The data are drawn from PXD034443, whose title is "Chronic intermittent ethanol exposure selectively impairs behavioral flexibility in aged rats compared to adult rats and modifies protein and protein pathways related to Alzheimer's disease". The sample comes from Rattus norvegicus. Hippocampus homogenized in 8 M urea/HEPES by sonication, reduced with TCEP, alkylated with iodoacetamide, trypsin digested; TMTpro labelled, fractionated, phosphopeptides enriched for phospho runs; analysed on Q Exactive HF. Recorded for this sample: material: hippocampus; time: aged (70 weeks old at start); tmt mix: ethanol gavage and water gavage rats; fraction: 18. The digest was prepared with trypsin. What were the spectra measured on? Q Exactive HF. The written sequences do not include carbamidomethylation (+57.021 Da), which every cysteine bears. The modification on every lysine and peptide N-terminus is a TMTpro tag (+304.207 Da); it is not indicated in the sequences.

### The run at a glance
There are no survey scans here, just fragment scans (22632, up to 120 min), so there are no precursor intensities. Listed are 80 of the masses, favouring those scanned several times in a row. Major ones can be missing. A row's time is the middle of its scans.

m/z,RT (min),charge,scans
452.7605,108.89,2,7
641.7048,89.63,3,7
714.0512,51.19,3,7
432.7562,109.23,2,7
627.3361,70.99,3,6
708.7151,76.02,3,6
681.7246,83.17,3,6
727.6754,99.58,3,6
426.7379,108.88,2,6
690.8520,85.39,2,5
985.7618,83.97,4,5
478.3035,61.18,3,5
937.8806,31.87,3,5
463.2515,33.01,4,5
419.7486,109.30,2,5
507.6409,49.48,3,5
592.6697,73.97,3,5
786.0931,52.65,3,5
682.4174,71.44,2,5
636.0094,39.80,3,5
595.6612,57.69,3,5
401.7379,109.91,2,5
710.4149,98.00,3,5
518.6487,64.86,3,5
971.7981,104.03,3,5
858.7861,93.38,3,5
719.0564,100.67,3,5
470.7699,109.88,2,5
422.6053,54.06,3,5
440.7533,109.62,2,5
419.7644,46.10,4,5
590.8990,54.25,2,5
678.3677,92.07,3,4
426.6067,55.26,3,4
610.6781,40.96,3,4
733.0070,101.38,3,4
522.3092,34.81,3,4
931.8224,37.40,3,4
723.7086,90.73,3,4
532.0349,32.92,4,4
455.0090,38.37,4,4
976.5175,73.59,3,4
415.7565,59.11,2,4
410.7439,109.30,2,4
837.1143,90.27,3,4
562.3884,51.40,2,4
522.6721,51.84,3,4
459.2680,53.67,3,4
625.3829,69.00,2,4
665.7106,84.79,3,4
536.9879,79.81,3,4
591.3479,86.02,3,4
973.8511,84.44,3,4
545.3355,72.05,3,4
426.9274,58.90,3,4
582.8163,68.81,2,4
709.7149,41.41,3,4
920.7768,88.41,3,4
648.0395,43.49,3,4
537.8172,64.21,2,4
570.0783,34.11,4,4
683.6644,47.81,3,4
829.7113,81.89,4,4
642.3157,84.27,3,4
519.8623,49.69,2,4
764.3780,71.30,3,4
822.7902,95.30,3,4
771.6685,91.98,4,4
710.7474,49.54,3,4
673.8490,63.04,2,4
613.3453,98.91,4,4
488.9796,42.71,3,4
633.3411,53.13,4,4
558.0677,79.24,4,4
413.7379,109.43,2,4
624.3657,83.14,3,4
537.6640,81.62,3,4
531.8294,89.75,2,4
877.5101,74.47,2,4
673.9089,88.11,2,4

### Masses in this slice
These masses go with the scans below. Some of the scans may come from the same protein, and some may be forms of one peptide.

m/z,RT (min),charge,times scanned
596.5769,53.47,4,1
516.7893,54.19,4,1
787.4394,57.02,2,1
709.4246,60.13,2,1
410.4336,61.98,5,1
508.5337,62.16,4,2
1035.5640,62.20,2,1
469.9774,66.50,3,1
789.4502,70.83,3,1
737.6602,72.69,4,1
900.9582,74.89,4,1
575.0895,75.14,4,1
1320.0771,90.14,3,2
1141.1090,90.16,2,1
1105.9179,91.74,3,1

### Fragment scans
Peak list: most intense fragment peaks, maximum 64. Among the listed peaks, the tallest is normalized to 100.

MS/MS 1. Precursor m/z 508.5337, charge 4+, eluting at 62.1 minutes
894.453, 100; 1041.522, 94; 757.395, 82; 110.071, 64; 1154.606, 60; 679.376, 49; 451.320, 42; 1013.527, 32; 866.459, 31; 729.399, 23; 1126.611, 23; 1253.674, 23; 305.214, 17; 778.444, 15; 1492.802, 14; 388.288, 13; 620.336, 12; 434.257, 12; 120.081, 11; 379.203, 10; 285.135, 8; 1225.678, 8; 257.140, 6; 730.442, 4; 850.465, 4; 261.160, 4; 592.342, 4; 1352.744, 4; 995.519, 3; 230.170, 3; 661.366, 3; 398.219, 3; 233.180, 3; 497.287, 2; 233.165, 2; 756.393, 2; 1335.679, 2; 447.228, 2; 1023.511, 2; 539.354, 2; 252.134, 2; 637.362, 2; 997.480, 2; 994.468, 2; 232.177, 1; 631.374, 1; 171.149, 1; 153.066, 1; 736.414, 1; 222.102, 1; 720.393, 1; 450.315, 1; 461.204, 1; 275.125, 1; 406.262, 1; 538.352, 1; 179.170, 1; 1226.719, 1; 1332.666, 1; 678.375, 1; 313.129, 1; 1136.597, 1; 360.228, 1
Interpretation: EWHHFLVVN(-17.03)MK (75%); alternatively something unlisted (25%)
Assignments: y1+ +K = 451.320; y3+ +N(-17.03)M = 679.376; y4+ +V = 778.444; b1+ +E = 434.257; b2+ +W = 620.336; b3+ +H = 757.395; b3++ = 379.203; b4+ +H = 894.453; b5+ +F = 1041.522; b6+ +L = 1154.606; b7+ +V = 1253.674; b8+ +V = 1352.744; y3-H2O+ = 661.366; b5-H2O+ = 1023.511; b6-H2O+ = 1136.597; a1+ = 406.262; a2+ = 592.342; a3+ = 729.399; a4+ = 866.459; a5+ = 1013.527; a6+ = 1126.611; a7+ = 1225.678; FL-CO internal = 233.165; HF-CO internal = 257.140; FL internal = 261.160; HH internal = 275.125; HF internal = 285.135; FLV internal = 360.228; HFL internal = 398.219; WHH internal = 461.204; HFLV internal = 497.287; immonium H = 110.071; immonium F = 120.081; intact tag = 305.214

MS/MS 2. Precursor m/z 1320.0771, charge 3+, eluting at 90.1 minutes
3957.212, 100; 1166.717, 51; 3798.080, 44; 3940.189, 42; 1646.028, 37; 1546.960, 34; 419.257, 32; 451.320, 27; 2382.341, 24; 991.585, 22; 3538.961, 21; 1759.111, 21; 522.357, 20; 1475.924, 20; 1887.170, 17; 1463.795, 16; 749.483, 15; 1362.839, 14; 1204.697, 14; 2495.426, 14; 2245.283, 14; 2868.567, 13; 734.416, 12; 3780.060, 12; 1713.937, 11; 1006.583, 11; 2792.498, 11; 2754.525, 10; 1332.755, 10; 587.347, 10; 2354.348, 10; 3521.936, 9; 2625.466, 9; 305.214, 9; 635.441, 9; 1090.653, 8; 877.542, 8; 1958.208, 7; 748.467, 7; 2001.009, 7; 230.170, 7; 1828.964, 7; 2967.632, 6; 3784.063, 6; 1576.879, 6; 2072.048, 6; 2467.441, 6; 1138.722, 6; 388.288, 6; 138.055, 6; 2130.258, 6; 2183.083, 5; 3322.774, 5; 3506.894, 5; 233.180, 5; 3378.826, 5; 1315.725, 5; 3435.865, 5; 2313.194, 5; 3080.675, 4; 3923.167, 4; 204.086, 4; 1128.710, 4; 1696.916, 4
Interpretation: NPAFKPVLAVIQAGDDHLMQNVNQNLAK (99%)
Assignments: y1+ +K = 451.320; y2+ +A = 522.357; y3+ +L = 635.441; y4+ +N = 749.483; y5+ +Q = 877.542; y6+ +N = 991.585; y7+ +V = 1090.653; y8+ +N = 1204.697; y9+ +Q = 1332.755; y10+ +M = 1463.795; y11+ +L = 1576.879; y12+ +H = 1713.937; y13+ +D = 1828.964; y15+ +GD = 2001.009; y16+ +A = 2072.048; y18+ +IQ = 2313.194; y23+ = 2792.498; b1+ +N = 419.257; b3+ +PA = 587.347; b4+ +F = 734.416; b5+ +K = 1166.717; b7+ +PV = 1362.839; b8+ +L = 1475.924; b9+ +A = 1546.960; b10+ +V = 1646.028; b11+ +I = 1759.111; b12+ +Q = 1887.170; b13+ +A = 1958.208; b15+ +GD = 2130.258; b16+ +D = 2245.283; b17+ +H = 2382.341; b18+ +L = 2495.426; b20+ +MQ = 2754.525; b21+ +N = 2868.567; b22+ +V = 2967.632; y9-NH3+ = 1315.725; y12-NH3+ = 1696.916; y17-NH3+ = 2183.083; y27-H2O+ = 3521.936; a5+ = 1138.722; a17+ = 2354.348; a18+ = 2467.441; PAFK internal = 748.467; intact tag = 305.214

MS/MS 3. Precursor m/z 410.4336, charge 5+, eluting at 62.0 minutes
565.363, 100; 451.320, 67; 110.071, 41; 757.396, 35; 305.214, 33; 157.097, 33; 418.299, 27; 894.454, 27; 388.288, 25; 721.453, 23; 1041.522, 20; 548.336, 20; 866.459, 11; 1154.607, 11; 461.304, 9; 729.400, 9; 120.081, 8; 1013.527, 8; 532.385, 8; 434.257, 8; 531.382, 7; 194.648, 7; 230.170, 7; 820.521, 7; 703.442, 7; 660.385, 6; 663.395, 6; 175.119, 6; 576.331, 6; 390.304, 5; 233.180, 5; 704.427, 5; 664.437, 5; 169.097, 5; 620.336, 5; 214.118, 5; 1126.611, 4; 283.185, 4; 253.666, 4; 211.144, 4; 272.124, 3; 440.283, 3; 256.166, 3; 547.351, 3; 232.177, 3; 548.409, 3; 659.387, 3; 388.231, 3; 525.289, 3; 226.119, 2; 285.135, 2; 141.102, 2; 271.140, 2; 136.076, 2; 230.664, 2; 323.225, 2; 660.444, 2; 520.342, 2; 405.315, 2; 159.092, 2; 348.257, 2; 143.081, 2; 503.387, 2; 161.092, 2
Interpretation: EWHHFLVVMNK (40%); alternatively EWHHFLVVNMK (30%); alternatively something unlisted (30%)
Two adjacent residues could be the other way round.
Assignments, assuming the first: y1+ +K = 451.320; y2+ +N = 565.363; y2++ = 283.185; b1+ +E = 434.257; b2+ +W = 620.336; b3+ +H = 757.396; b4+ +H = 894.454; b5+ +F = 1041.522; b6+ +L = 1154.607; y2-H2O+ = 547.351; y2-NH3+ = 548.336; a3+ = 729.400; a4+ = 866.459; a5+ = 1013.527; a6+ = 1126.611; HF internal = 285.135; immonium H = 110.071; immonium F = 120.081; immonium W = 159.092; intact tag = 305.214

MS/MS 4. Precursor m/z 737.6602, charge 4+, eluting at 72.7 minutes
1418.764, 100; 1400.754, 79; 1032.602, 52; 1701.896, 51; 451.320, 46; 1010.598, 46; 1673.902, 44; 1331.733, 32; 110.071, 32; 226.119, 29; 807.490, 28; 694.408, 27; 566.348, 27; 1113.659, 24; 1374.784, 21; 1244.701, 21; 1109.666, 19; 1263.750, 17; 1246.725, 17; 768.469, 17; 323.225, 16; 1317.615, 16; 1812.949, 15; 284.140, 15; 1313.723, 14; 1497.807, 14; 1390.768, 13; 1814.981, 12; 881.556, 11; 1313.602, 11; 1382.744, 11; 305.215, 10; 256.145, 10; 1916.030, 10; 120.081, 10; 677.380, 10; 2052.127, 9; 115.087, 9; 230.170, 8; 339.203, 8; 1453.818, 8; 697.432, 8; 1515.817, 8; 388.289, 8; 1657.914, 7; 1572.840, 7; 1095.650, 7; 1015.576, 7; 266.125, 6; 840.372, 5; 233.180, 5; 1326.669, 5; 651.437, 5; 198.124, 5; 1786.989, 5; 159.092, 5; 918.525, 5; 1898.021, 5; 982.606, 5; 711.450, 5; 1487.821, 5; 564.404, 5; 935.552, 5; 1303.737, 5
Interpretation: KGSMTMSSPWITPQLQDK (99%)
Assignments: y1+ +K = 451.320; y2+ +D = 566.348; y3+ +Q = 694.408; y4+ +L = 807.490; y5+ +Q = 935.552; y6+ +P = 1032.602; y8+ +IT = 1246.725; b5+ = 1113.659; b6+ +M = 1244.701; b7+ +S = 1331.733; b8+ +S = 1418.764; b9+ +P = 1515.817; b10+ +W = 1701.896; b11+ +I = 1814.981; b12+ +T = 1916.030; y3-NH3+ = 677.380; y5-NH3+ = 918.525; y6-NH3+ = 1015.576; b5-H2O+ = 1095.650; b7-H2O+ = 1313.723; b8-H2O+ = 1400.754; b9-H2O+ = 1497.807; b12-H2O+ = 1898.021; a7+ = 1303.737; a8+ = 1390.768; a9+ = 1487.821; a10+ = 1673.902; a11+ = 1786.989; PQ-CO internal = 198.124; PQ internal = 226.119; PW-CO internal = 256.145; PW internal = 284.140; PQL internal = 339.203; immonium W = 159.092; intact tag = 305.215

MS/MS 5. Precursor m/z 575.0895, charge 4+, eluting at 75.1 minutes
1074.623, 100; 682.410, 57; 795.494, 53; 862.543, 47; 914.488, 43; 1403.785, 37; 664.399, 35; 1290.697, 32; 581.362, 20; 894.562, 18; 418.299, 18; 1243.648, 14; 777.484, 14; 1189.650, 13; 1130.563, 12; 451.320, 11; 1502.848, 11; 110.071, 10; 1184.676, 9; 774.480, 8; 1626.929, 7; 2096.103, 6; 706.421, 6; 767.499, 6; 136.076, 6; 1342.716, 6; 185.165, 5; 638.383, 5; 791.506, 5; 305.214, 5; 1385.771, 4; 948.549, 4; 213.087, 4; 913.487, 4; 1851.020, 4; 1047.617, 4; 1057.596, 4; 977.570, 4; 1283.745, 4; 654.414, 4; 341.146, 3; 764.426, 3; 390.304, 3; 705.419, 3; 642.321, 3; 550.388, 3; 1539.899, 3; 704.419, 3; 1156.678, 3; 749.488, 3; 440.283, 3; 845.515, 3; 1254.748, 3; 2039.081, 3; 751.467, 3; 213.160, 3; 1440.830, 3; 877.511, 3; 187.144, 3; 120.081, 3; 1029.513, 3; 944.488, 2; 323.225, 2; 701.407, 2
Interpretation: LYTLVLTDPDAPSRK (99%)
Assignments: y1+ +K = 451.320; y4+ +PSR = 791.506; y5+ +A = 862.543; y6+ +D = 977.570; y7+ +P = 1074.623; y8+ +D = 1189.650; y9+ +T = 1290.697; y10+ +L = 1403.785; y11+ +V = 1502.848; b1+ +L = 418.299; b2+ +Y = 581.362; b3+ +T = 682.410; b4+ +L = 795.494; b5+ +V = 894.562; y4-NH3+ = 774.480; y5-NH3+ = 845.515; y7-NH3+ = 1057.596; y10-H2O+ = 1385.771; b3-H2O+ = 664.399; b4-H2O+ = 777.484; a1+ = 390.304; a3+ = 654.414; a4+ = 767.499; LV-CO internal = 185.165; DP internal = 213.087; LV internal = 213.160; immonium Y = 136.076; intact tag = 305.214

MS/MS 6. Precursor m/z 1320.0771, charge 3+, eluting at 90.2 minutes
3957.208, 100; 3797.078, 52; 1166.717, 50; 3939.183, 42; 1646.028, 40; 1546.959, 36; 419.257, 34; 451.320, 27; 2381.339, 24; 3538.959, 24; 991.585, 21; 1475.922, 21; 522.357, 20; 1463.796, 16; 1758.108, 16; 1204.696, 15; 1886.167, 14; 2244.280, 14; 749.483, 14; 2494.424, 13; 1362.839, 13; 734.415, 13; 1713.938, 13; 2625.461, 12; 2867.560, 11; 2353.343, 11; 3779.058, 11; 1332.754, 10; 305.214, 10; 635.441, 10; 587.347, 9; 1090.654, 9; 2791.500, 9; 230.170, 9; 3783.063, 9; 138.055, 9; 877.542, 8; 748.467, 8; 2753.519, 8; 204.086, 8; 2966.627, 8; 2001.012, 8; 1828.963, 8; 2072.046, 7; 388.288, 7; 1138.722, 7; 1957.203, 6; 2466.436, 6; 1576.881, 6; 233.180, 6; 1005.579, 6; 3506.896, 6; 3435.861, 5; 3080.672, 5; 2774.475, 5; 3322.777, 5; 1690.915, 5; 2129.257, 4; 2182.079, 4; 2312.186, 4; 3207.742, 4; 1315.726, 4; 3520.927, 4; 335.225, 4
The same precursor as scan 2 and at about the same time. The peaks in common include scan 2's y8+, y9+, y10+, y11+, y12+, y13+, y15+ and y16+.
Interpretation: NPAFKPVLAVIQAGDDHLMQNVNQNLAK (99%)
Assignments: y1+ +K = 451.320; y2+ +A = 522.357; y3+ +L = 635.441; y4+ +N = 749.483; y5+ +Q = 877.542; y6+ +N = 991.585; y7+ +V = 1090.654; y8+ +N = 1204.696; y9+ +Q = 1332.754; y10+ +M = 1463.796; y11+ +L = 1576.881; y12+ +H = 1713.938; y13+ +D = 1828.963; y15+ +GD = 2001.012; y16+ +A = 2072.046; b1+ +N = 419.257; b3+ +PA = 587.347; b4+ +F = 734.415; b5+ +K = 1166.717; b7+ +PV = 1362.839; b8+ +L = 1475.922; b9+ +A = 1546.959; b10+ +V = 1646.028; y9-NH3+ = 1315.726; y17-H2O+ = 2182.079; y23-H2O+ = 2774.475; a5+ = 1138.722; PAFK internal = 748.467; intact tag = 305.214

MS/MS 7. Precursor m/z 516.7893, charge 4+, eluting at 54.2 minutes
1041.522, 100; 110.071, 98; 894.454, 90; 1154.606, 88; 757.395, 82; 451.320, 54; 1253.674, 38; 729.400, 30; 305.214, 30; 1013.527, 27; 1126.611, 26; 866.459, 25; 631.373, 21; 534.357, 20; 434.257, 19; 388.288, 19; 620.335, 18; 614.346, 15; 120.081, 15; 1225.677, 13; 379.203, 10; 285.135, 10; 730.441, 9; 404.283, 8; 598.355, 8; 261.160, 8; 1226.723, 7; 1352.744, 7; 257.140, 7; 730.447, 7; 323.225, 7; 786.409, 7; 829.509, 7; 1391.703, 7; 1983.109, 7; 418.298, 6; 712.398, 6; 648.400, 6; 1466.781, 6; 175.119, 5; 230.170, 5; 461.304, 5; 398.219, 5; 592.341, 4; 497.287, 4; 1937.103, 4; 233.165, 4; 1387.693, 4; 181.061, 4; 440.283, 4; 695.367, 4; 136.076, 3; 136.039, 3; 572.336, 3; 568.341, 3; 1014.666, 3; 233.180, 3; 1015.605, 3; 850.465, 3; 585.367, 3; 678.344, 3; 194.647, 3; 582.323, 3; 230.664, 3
Interpretation: EWHHFLVVNM(+15.99)K (99%)
Assignments: y1+ +K = 451.320; y2+ +M(+15.99) = 598.355; y3+ +N = 712.398; b1+ +E = 434.257; b2+ +W = 620.335; b3+ +H = 757.395; b3++ = 379.203; b4+ +H = 894.454; b5+ +F = 1041.522; b6+ +L = 1154.606; b7+ +V = 1253.674; b8+ +V = 1352.744; b9+ +N = 1466.781; y2-CH4SO+ = 534.357; y3-CH4SO+ = 648.400; y3-NH3+ = 695.367; a2+ = 592.341; a3+ = 729.400; a4+ = 866.459; a5+ = 1013.527; a6+ = 1126.611; a7+ = 1225.677; FL-CO internal = 233.165; HF-CO internal = 257.140; FL internal = 261.160; HF internal = 285.135; HFL internal = 398.219; HFLV internal = 497.287; immonium H = 110.071; immonium F = 120.081; intact tag = 305.214

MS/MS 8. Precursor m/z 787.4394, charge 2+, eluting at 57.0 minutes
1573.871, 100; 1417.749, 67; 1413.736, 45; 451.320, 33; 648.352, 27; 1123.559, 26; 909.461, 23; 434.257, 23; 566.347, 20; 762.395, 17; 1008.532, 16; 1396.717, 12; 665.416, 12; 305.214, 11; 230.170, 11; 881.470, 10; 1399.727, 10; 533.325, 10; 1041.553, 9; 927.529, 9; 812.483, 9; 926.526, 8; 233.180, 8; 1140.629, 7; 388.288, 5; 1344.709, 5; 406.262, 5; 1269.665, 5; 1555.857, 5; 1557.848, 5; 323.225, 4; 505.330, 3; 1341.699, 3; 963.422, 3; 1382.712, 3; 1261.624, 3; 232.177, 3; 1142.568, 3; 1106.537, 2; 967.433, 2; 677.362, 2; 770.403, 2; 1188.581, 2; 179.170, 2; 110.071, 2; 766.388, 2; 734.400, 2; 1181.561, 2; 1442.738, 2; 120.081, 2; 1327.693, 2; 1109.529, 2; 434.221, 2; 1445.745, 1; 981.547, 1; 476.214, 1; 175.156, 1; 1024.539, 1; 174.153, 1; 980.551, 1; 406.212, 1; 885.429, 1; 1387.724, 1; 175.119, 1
Interpretation: EVDNFVDK (99%)
Assignments: y1+ +K = 451.320; y2+ +D = 566.347; y3+ +V = 665.416; y4+ +F = 812.483; y5+ +N = 926.526; y6+ +D = 1041.553; y7+ +V = 1140.629; b1+ +E = 434.257; b2+ +V = 533.325; b3+ +D = 648.352; b4+ +N = 762.395; b5+ +F = 909.461; b6+ +V = 1008.532; b7+ +D = 1123.559; b7-NH3+ = 1106.537; a1+ = 406.262; a2+ = 505.330; a4+ = 734.400; a5+ = 881.470; precursor+ = 1573.871; VDNF internal = 476.214; immonium F = 120.081; intact tag = 305.214; y5+ isotope = 927.529

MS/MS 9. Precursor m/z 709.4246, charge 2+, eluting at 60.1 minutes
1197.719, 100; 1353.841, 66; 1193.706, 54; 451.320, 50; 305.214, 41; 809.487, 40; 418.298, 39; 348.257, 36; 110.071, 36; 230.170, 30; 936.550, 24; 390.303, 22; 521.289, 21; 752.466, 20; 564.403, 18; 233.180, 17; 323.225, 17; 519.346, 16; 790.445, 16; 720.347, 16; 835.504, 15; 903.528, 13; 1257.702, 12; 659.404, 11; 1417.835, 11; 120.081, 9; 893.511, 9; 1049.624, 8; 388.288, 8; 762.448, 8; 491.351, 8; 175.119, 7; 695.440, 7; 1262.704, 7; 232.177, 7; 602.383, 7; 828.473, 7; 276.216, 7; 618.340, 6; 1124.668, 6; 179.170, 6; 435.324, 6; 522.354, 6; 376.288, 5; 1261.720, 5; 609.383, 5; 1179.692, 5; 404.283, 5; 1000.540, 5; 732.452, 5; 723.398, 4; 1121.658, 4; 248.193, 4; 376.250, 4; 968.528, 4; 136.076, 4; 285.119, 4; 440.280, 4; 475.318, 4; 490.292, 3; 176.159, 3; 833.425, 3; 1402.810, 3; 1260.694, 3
Interpretation: LTM(+15.99)GMLK (99%)
Assignments: y1+ +K = 451.320; y2+ +L = 564.403; y3+ +M = 695.440; y4+ +G = 752.466; y6+ +TM(+15.99) = 1000.540; b1+ +L = 418.298; b2+ +T = 519.346; b4+ +M(+15.99)G = 723.398; y5-CH4SO+ = 835.504; y6-CH4SO+ = 936.550; b3-CH4SO+ = 602.383; b4-CH4SO+ = 659.404; b5-CH4SO+ = 790.445; b6-CH4SO+ = 903.528; a1+ = 390.303; a2+ = 491.351; precursor+ = 1417.835; intact tag = 305.214

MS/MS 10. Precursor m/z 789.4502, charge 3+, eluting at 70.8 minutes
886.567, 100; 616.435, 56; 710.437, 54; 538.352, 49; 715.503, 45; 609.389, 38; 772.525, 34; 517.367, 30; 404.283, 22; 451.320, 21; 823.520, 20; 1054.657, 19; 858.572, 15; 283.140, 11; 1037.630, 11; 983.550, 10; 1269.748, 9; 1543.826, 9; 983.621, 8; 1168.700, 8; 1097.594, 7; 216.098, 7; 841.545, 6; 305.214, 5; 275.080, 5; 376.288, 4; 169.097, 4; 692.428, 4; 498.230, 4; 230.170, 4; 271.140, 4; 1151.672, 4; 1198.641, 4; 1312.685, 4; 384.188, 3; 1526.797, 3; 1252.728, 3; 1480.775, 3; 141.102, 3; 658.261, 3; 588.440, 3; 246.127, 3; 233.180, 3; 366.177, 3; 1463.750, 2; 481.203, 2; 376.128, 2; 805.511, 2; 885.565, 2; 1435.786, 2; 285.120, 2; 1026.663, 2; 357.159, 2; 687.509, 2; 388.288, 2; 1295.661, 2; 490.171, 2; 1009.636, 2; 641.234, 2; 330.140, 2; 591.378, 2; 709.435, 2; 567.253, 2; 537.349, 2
Interpretation: VIVVGNPANTNCLTASK (99%)
Assignments: y1+ +K = 451.320; y2+ +S = 538.352; y3+ +A = 609.389; y4+ +T = 710.437; y5+ +L = 823.520; y6+ +C = 983.550; y7+ +N = 1097.594; y8+ +T = 1198.641; y9+ +N = 1312.685; y11+ +PA = 1480.775; b1+ +V = 404.283; b2+ +I = 517.367; b3+ +V = 616.435; b4+ +V = 715.503; b5+ +G = 772.525; b6+ +N = 886.567; b7+ +P = 983.621; b8+ +A = 1054.657; b9+ +N = 1168.700; b10+ +T = 1269.748; b12+ +NC = 1543.826; y3-H2O+ = 591.378; y4-H2O+ = 692.428; y5-H2O+ = 805.511; y9-NH3+ = 1295.661; y11-NH3+ = 1463.750; b8-NH3+ = 1037.630; b9-NH3+ = 1151.672; b10-NH3+ = 1252.728; b12-NH3+ = 1526.797; a1+ = 376.288; a3+ = 588.440; a4+ = 687.509; a6+ = 858.572; a8+ = 1026.663; PA-CO internal = 141.102; PA internal = 169.097; NT internal = 216.098; VGN internal = 271.140; NC internal = 275.080; NPA internal = 283.140; NTN internal = 330.140; TNC internal = 376.128; PANT internal = 384.188; NTNC internal = 490.171; PANTN internal = 498.230; PANTNC internal = 658.261; intact tag = 305.214

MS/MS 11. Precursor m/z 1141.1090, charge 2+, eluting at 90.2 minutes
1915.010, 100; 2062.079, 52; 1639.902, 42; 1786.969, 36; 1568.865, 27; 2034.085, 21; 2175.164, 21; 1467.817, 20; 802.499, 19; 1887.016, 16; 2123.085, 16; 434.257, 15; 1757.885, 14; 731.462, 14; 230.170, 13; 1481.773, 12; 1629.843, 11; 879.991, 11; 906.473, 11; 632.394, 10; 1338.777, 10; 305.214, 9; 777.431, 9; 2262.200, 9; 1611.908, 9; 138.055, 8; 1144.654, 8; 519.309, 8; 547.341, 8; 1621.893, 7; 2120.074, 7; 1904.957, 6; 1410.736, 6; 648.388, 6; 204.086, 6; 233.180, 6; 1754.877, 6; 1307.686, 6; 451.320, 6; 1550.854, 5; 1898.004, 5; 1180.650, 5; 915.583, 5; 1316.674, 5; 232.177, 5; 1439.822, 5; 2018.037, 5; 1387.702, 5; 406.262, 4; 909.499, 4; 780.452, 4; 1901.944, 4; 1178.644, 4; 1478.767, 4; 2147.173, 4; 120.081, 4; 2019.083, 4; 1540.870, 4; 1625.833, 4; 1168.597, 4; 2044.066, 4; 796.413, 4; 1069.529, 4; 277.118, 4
Interpretation: ELTEEKETAFEFLS (99%)
Assignments: b1+ +E = 434.257; b2+ +L = 547.341; b3+ +T = 648.388; b4+ +E = 777.431; b5+ +E = 906.473; b6+ +K = 1338.777; b7+ +E = 1467.817; b8+ +T = 1568.865; b9+ +A = 1639.902; b10+ +F = 1786.969; b8-H2O+ = 1550.854; b9-H2O+ = 1621.893; b11-H2O+ = 1898.004; a1+ = 406.262; a7+ = 1439.822; a8+ = 1540.870; a9+ = 1611.908; immonium F = 120.081; intact tag = 305.214

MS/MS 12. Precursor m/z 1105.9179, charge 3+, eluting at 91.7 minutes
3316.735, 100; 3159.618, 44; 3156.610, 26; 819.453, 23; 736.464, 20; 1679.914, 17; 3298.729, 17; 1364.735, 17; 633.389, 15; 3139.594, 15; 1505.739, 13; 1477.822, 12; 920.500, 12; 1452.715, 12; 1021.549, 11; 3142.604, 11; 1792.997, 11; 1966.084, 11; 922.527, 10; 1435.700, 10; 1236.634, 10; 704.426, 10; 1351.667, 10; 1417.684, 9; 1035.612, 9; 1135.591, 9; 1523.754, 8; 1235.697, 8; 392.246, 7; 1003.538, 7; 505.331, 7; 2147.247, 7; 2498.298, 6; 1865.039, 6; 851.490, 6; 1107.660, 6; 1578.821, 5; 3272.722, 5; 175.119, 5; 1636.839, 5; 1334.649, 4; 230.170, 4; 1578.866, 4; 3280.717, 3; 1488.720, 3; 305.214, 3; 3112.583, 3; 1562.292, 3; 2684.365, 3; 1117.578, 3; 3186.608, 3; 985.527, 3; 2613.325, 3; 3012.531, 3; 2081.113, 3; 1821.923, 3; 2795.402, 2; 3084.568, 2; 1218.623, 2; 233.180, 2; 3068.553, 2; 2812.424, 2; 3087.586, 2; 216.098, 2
Interpretation: SLQADTTNTDTALTTLEEALADKER (99%)
Assignments: y1+ +R = 175.119; y3+ +KE = 736.464; y4+ +D = 851.490; y5+ +A = 922.527; y6+ +L = 1035.612; y8+ +EA = 1235.697; y9+ +E = 1364.735; y10+ +L = 1477.822; y11+ +T = 1578.866; y12+ +T = 1679.914; y13+ +L = 1792.997; b1+ +S = 392.246; b2+ +L = 505.331; b3+ +Q = 633.389; b4+ +A = 704.426; b5+ +D = 819.453; b6+ +T = 920.500; b7+ +T = 1021.549; b8+ +N = 1135.591; b9+ +T = 1236.634; b10+ +D = 1351.667; b11+ +T = 1452.715; b12+ +A = 1523.754; b13+ +L = 1636.839; b7-H2O+ = 1003.538; b8-H2O+ = 1117.578; b9-H2O+ = 1218.623; b10-NH3+ = 1334.649; b12-H2O+ = 1505.739; TN internal = 216.098; intact tag = 305.214

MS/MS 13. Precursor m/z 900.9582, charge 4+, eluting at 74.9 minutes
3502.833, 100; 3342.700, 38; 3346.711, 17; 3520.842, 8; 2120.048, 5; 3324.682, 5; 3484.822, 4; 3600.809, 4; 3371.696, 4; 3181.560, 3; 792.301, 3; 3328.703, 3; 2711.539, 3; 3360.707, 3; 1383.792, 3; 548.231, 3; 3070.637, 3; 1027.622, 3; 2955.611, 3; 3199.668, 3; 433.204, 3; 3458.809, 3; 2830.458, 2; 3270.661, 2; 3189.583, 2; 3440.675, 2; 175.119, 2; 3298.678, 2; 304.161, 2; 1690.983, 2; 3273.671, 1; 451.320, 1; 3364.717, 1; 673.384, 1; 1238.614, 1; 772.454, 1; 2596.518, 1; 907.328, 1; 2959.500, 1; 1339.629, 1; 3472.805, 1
Interpretation: AVS(+79.97)EVVRPASTPPIMASAIKDEDDEER (90%)
Assignments: y1+ +R = 175.119; y2+ +E = 304.161; y3+ +E = 433.204; y4+ +D = 548.231; y6+ +ED = 792.301; y7+ +D = 907.328; y8+ +K = 1339.629; y16+ = 2120.048; y20++ = 1238.614; y23+ +VVR = 2830.458; y24+ +E = 2959.500; b4-H3PO4+ = 673.384; b5-H3PO4+ = 772.454; b7-H3PO4+ = 1027.622; b11-H3PO4+ = 1383.792; b14-H3PO4+ = 1690.983; b20-H3PO4+ = 2596.518; b21-H3PO4+ = 2711.539; b23-H3PO4+ = 2955.611; b24-H3PO4+ = 3070.637; b25-H3PO4+ = 3199.668; b26-H3PO4+ = 3328.703; precursor+ = 3600.809

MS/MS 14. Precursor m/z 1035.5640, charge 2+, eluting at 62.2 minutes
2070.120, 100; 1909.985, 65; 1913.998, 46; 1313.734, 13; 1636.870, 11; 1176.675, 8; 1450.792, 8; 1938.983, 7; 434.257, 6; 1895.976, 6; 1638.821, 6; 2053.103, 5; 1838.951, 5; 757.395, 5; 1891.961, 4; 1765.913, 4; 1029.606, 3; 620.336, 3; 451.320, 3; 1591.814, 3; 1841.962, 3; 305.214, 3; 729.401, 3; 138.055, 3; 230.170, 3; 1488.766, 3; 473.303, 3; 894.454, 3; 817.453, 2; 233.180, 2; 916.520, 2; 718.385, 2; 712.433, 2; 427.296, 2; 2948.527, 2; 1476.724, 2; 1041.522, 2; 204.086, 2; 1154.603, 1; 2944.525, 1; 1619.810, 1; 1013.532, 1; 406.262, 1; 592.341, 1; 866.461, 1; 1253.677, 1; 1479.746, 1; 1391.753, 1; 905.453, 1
Interpretation: none found

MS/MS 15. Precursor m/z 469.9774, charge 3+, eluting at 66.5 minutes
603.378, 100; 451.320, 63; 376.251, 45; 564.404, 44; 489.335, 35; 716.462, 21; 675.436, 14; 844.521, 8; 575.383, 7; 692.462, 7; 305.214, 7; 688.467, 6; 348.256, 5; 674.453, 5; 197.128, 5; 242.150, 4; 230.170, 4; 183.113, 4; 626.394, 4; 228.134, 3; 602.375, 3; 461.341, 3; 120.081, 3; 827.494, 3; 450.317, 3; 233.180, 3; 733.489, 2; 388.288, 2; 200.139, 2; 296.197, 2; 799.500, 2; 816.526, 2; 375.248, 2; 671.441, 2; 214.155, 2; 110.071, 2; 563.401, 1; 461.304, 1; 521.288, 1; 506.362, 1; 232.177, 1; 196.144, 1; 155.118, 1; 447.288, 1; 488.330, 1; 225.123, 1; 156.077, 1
Interpretation: AINLQIK (99%)
Assignments: y1+ +K = 451.320; y2+ +I = 564.404; y3+ +Q = 692.462; b1+ +A = 376.251; b2+ +I = 489.335; b3+ +N = 603.378; b4+ +L = 716.462; b5+ +Q = 844.521; y3-H2O+ = 674.453; y3-NH3+ = 675.436; b5-NH3+ = 827.494; a1+ = 348.256; a2+ = 461.341; a3+ = 575.383; a4+ = 688.467; a5+ = 816.526; IN-CO internal = 200.139; LQ-CO internal = 214.155; IN internal = 228.134; LQ internal = 242.150; intact tag = 305.214

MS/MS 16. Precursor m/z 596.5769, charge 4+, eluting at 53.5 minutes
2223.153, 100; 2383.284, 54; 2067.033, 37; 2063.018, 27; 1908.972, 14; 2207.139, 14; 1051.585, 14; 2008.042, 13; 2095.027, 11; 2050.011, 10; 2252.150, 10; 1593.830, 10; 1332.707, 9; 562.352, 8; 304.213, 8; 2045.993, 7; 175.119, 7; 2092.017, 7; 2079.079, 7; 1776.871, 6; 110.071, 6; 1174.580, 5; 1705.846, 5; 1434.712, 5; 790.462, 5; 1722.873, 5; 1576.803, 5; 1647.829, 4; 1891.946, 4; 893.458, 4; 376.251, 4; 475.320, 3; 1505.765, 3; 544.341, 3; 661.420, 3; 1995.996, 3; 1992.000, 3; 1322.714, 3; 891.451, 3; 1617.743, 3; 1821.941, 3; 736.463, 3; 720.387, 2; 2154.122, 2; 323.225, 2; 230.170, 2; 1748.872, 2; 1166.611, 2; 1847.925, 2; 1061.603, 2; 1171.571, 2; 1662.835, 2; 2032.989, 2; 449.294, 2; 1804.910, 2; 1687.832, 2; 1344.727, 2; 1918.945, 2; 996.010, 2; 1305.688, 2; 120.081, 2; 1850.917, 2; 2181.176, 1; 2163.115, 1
Interpretation: AVSVEAAERDWEEKR (99%)
Assignments: y1+ +R = 175.119; y2++ +K = 304.213; y3+ +E = 736.463; y5+ +WE = 1051.585; y6+ +D = 1166.611; y7+ +R = 1322.714; y10+ +AAE = 1593.830; y11+ +E = 1722.873; y12+ +V = 1821.941; y13+ +S = 1908.972; y14+ +V = 2008.042; b1+ +A = 376.251; b2+ +V = 475.320; b3+ +S = 562.352; b4+ +V = 661.420; b5+ +E = 790.462; b10+ = 1332.707; b12+ +WE = 1647.829; b13+ +E = 1776.871; y7-NH3+ = 1305.688; y9-NH3+ = 1505.765; y10-NH3+ = 1576.803; y11-NH3+ = 1705.846; y12-NH3+ = 1804.910; y13-NH3+ = 1891.946; y14-NH3++ = 996.010; b3-H2O+ = 544.341; a13+ = 1748.872; precursor+ = 2383.284

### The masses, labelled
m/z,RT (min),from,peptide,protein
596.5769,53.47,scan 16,AVSVEAAERDWEEKR,Srcin1
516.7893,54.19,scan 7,EWHHFLVVNM(+15.99)K,Pebp1
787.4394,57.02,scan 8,EVDNFVDK,Arcn1
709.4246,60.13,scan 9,LTM(+15.99)GMLK,Srcin1
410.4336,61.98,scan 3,EWHHFLVVMNK (only a guess),-
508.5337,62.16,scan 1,EWHHFLVVN(-17.03)MK (uncertain),"Pebp1, if the peptide is right"
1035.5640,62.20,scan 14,unlabelled,-
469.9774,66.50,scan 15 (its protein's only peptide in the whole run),AINLQIK,Plxna2 (rests on one peptide)
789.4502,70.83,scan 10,VIVVGNPANTNCLTASK,Mdh1
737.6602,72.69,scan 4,KGSMTMSSPWITPQLQDK,Mthfd1l
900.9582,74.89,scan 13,AVS(+79.97)EVVRPASTPPIMASAIKDEDDEER,Srcin1
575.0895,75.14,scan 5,LYTLVLTDPDAPSRK,Pebp1
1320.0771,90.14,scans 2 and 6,NPAFKPVLAVIQAGDDHLMQNVNQNLAK,Mthfd1l
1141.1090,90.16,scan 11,ELTEEKETAFEFLS,Mdh1
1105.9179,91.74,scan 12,SLQADTTNTDTALTTLEEALADKER,Erc1

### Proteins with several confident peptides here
- Scans 2, 4 and 6: 2 peptides of Monofunctional C1-tetrahydrofolate synthase, mitochondrial (Mthfd1l, B2GUZ3). These scans cover residues 92-119 and 242-259 of its 977 residues.
- Scans 5 and 7: 2 peptides of Phosphatidylethanolamine-binding protein 1 (Pebp1, P31044). These scans cover residues 63-77 and 83-93 of its 187 residues. Scan 1 may belong here too.
- Scans 9, 13 and 16: 3 peptides of SRC kinase signaling inhibitor 1 (Srcin1, Q9QXY2). These scans cover residues 253-259, 939-953 and 1092-1118 of its 1197 residues.
- Scans 10 and 11: 2 peptides of Malate dehydrogenase, cytoplasmic (Mdh1, O88989). These scans cover residues 126-142 and 319-332 of its 334 residues.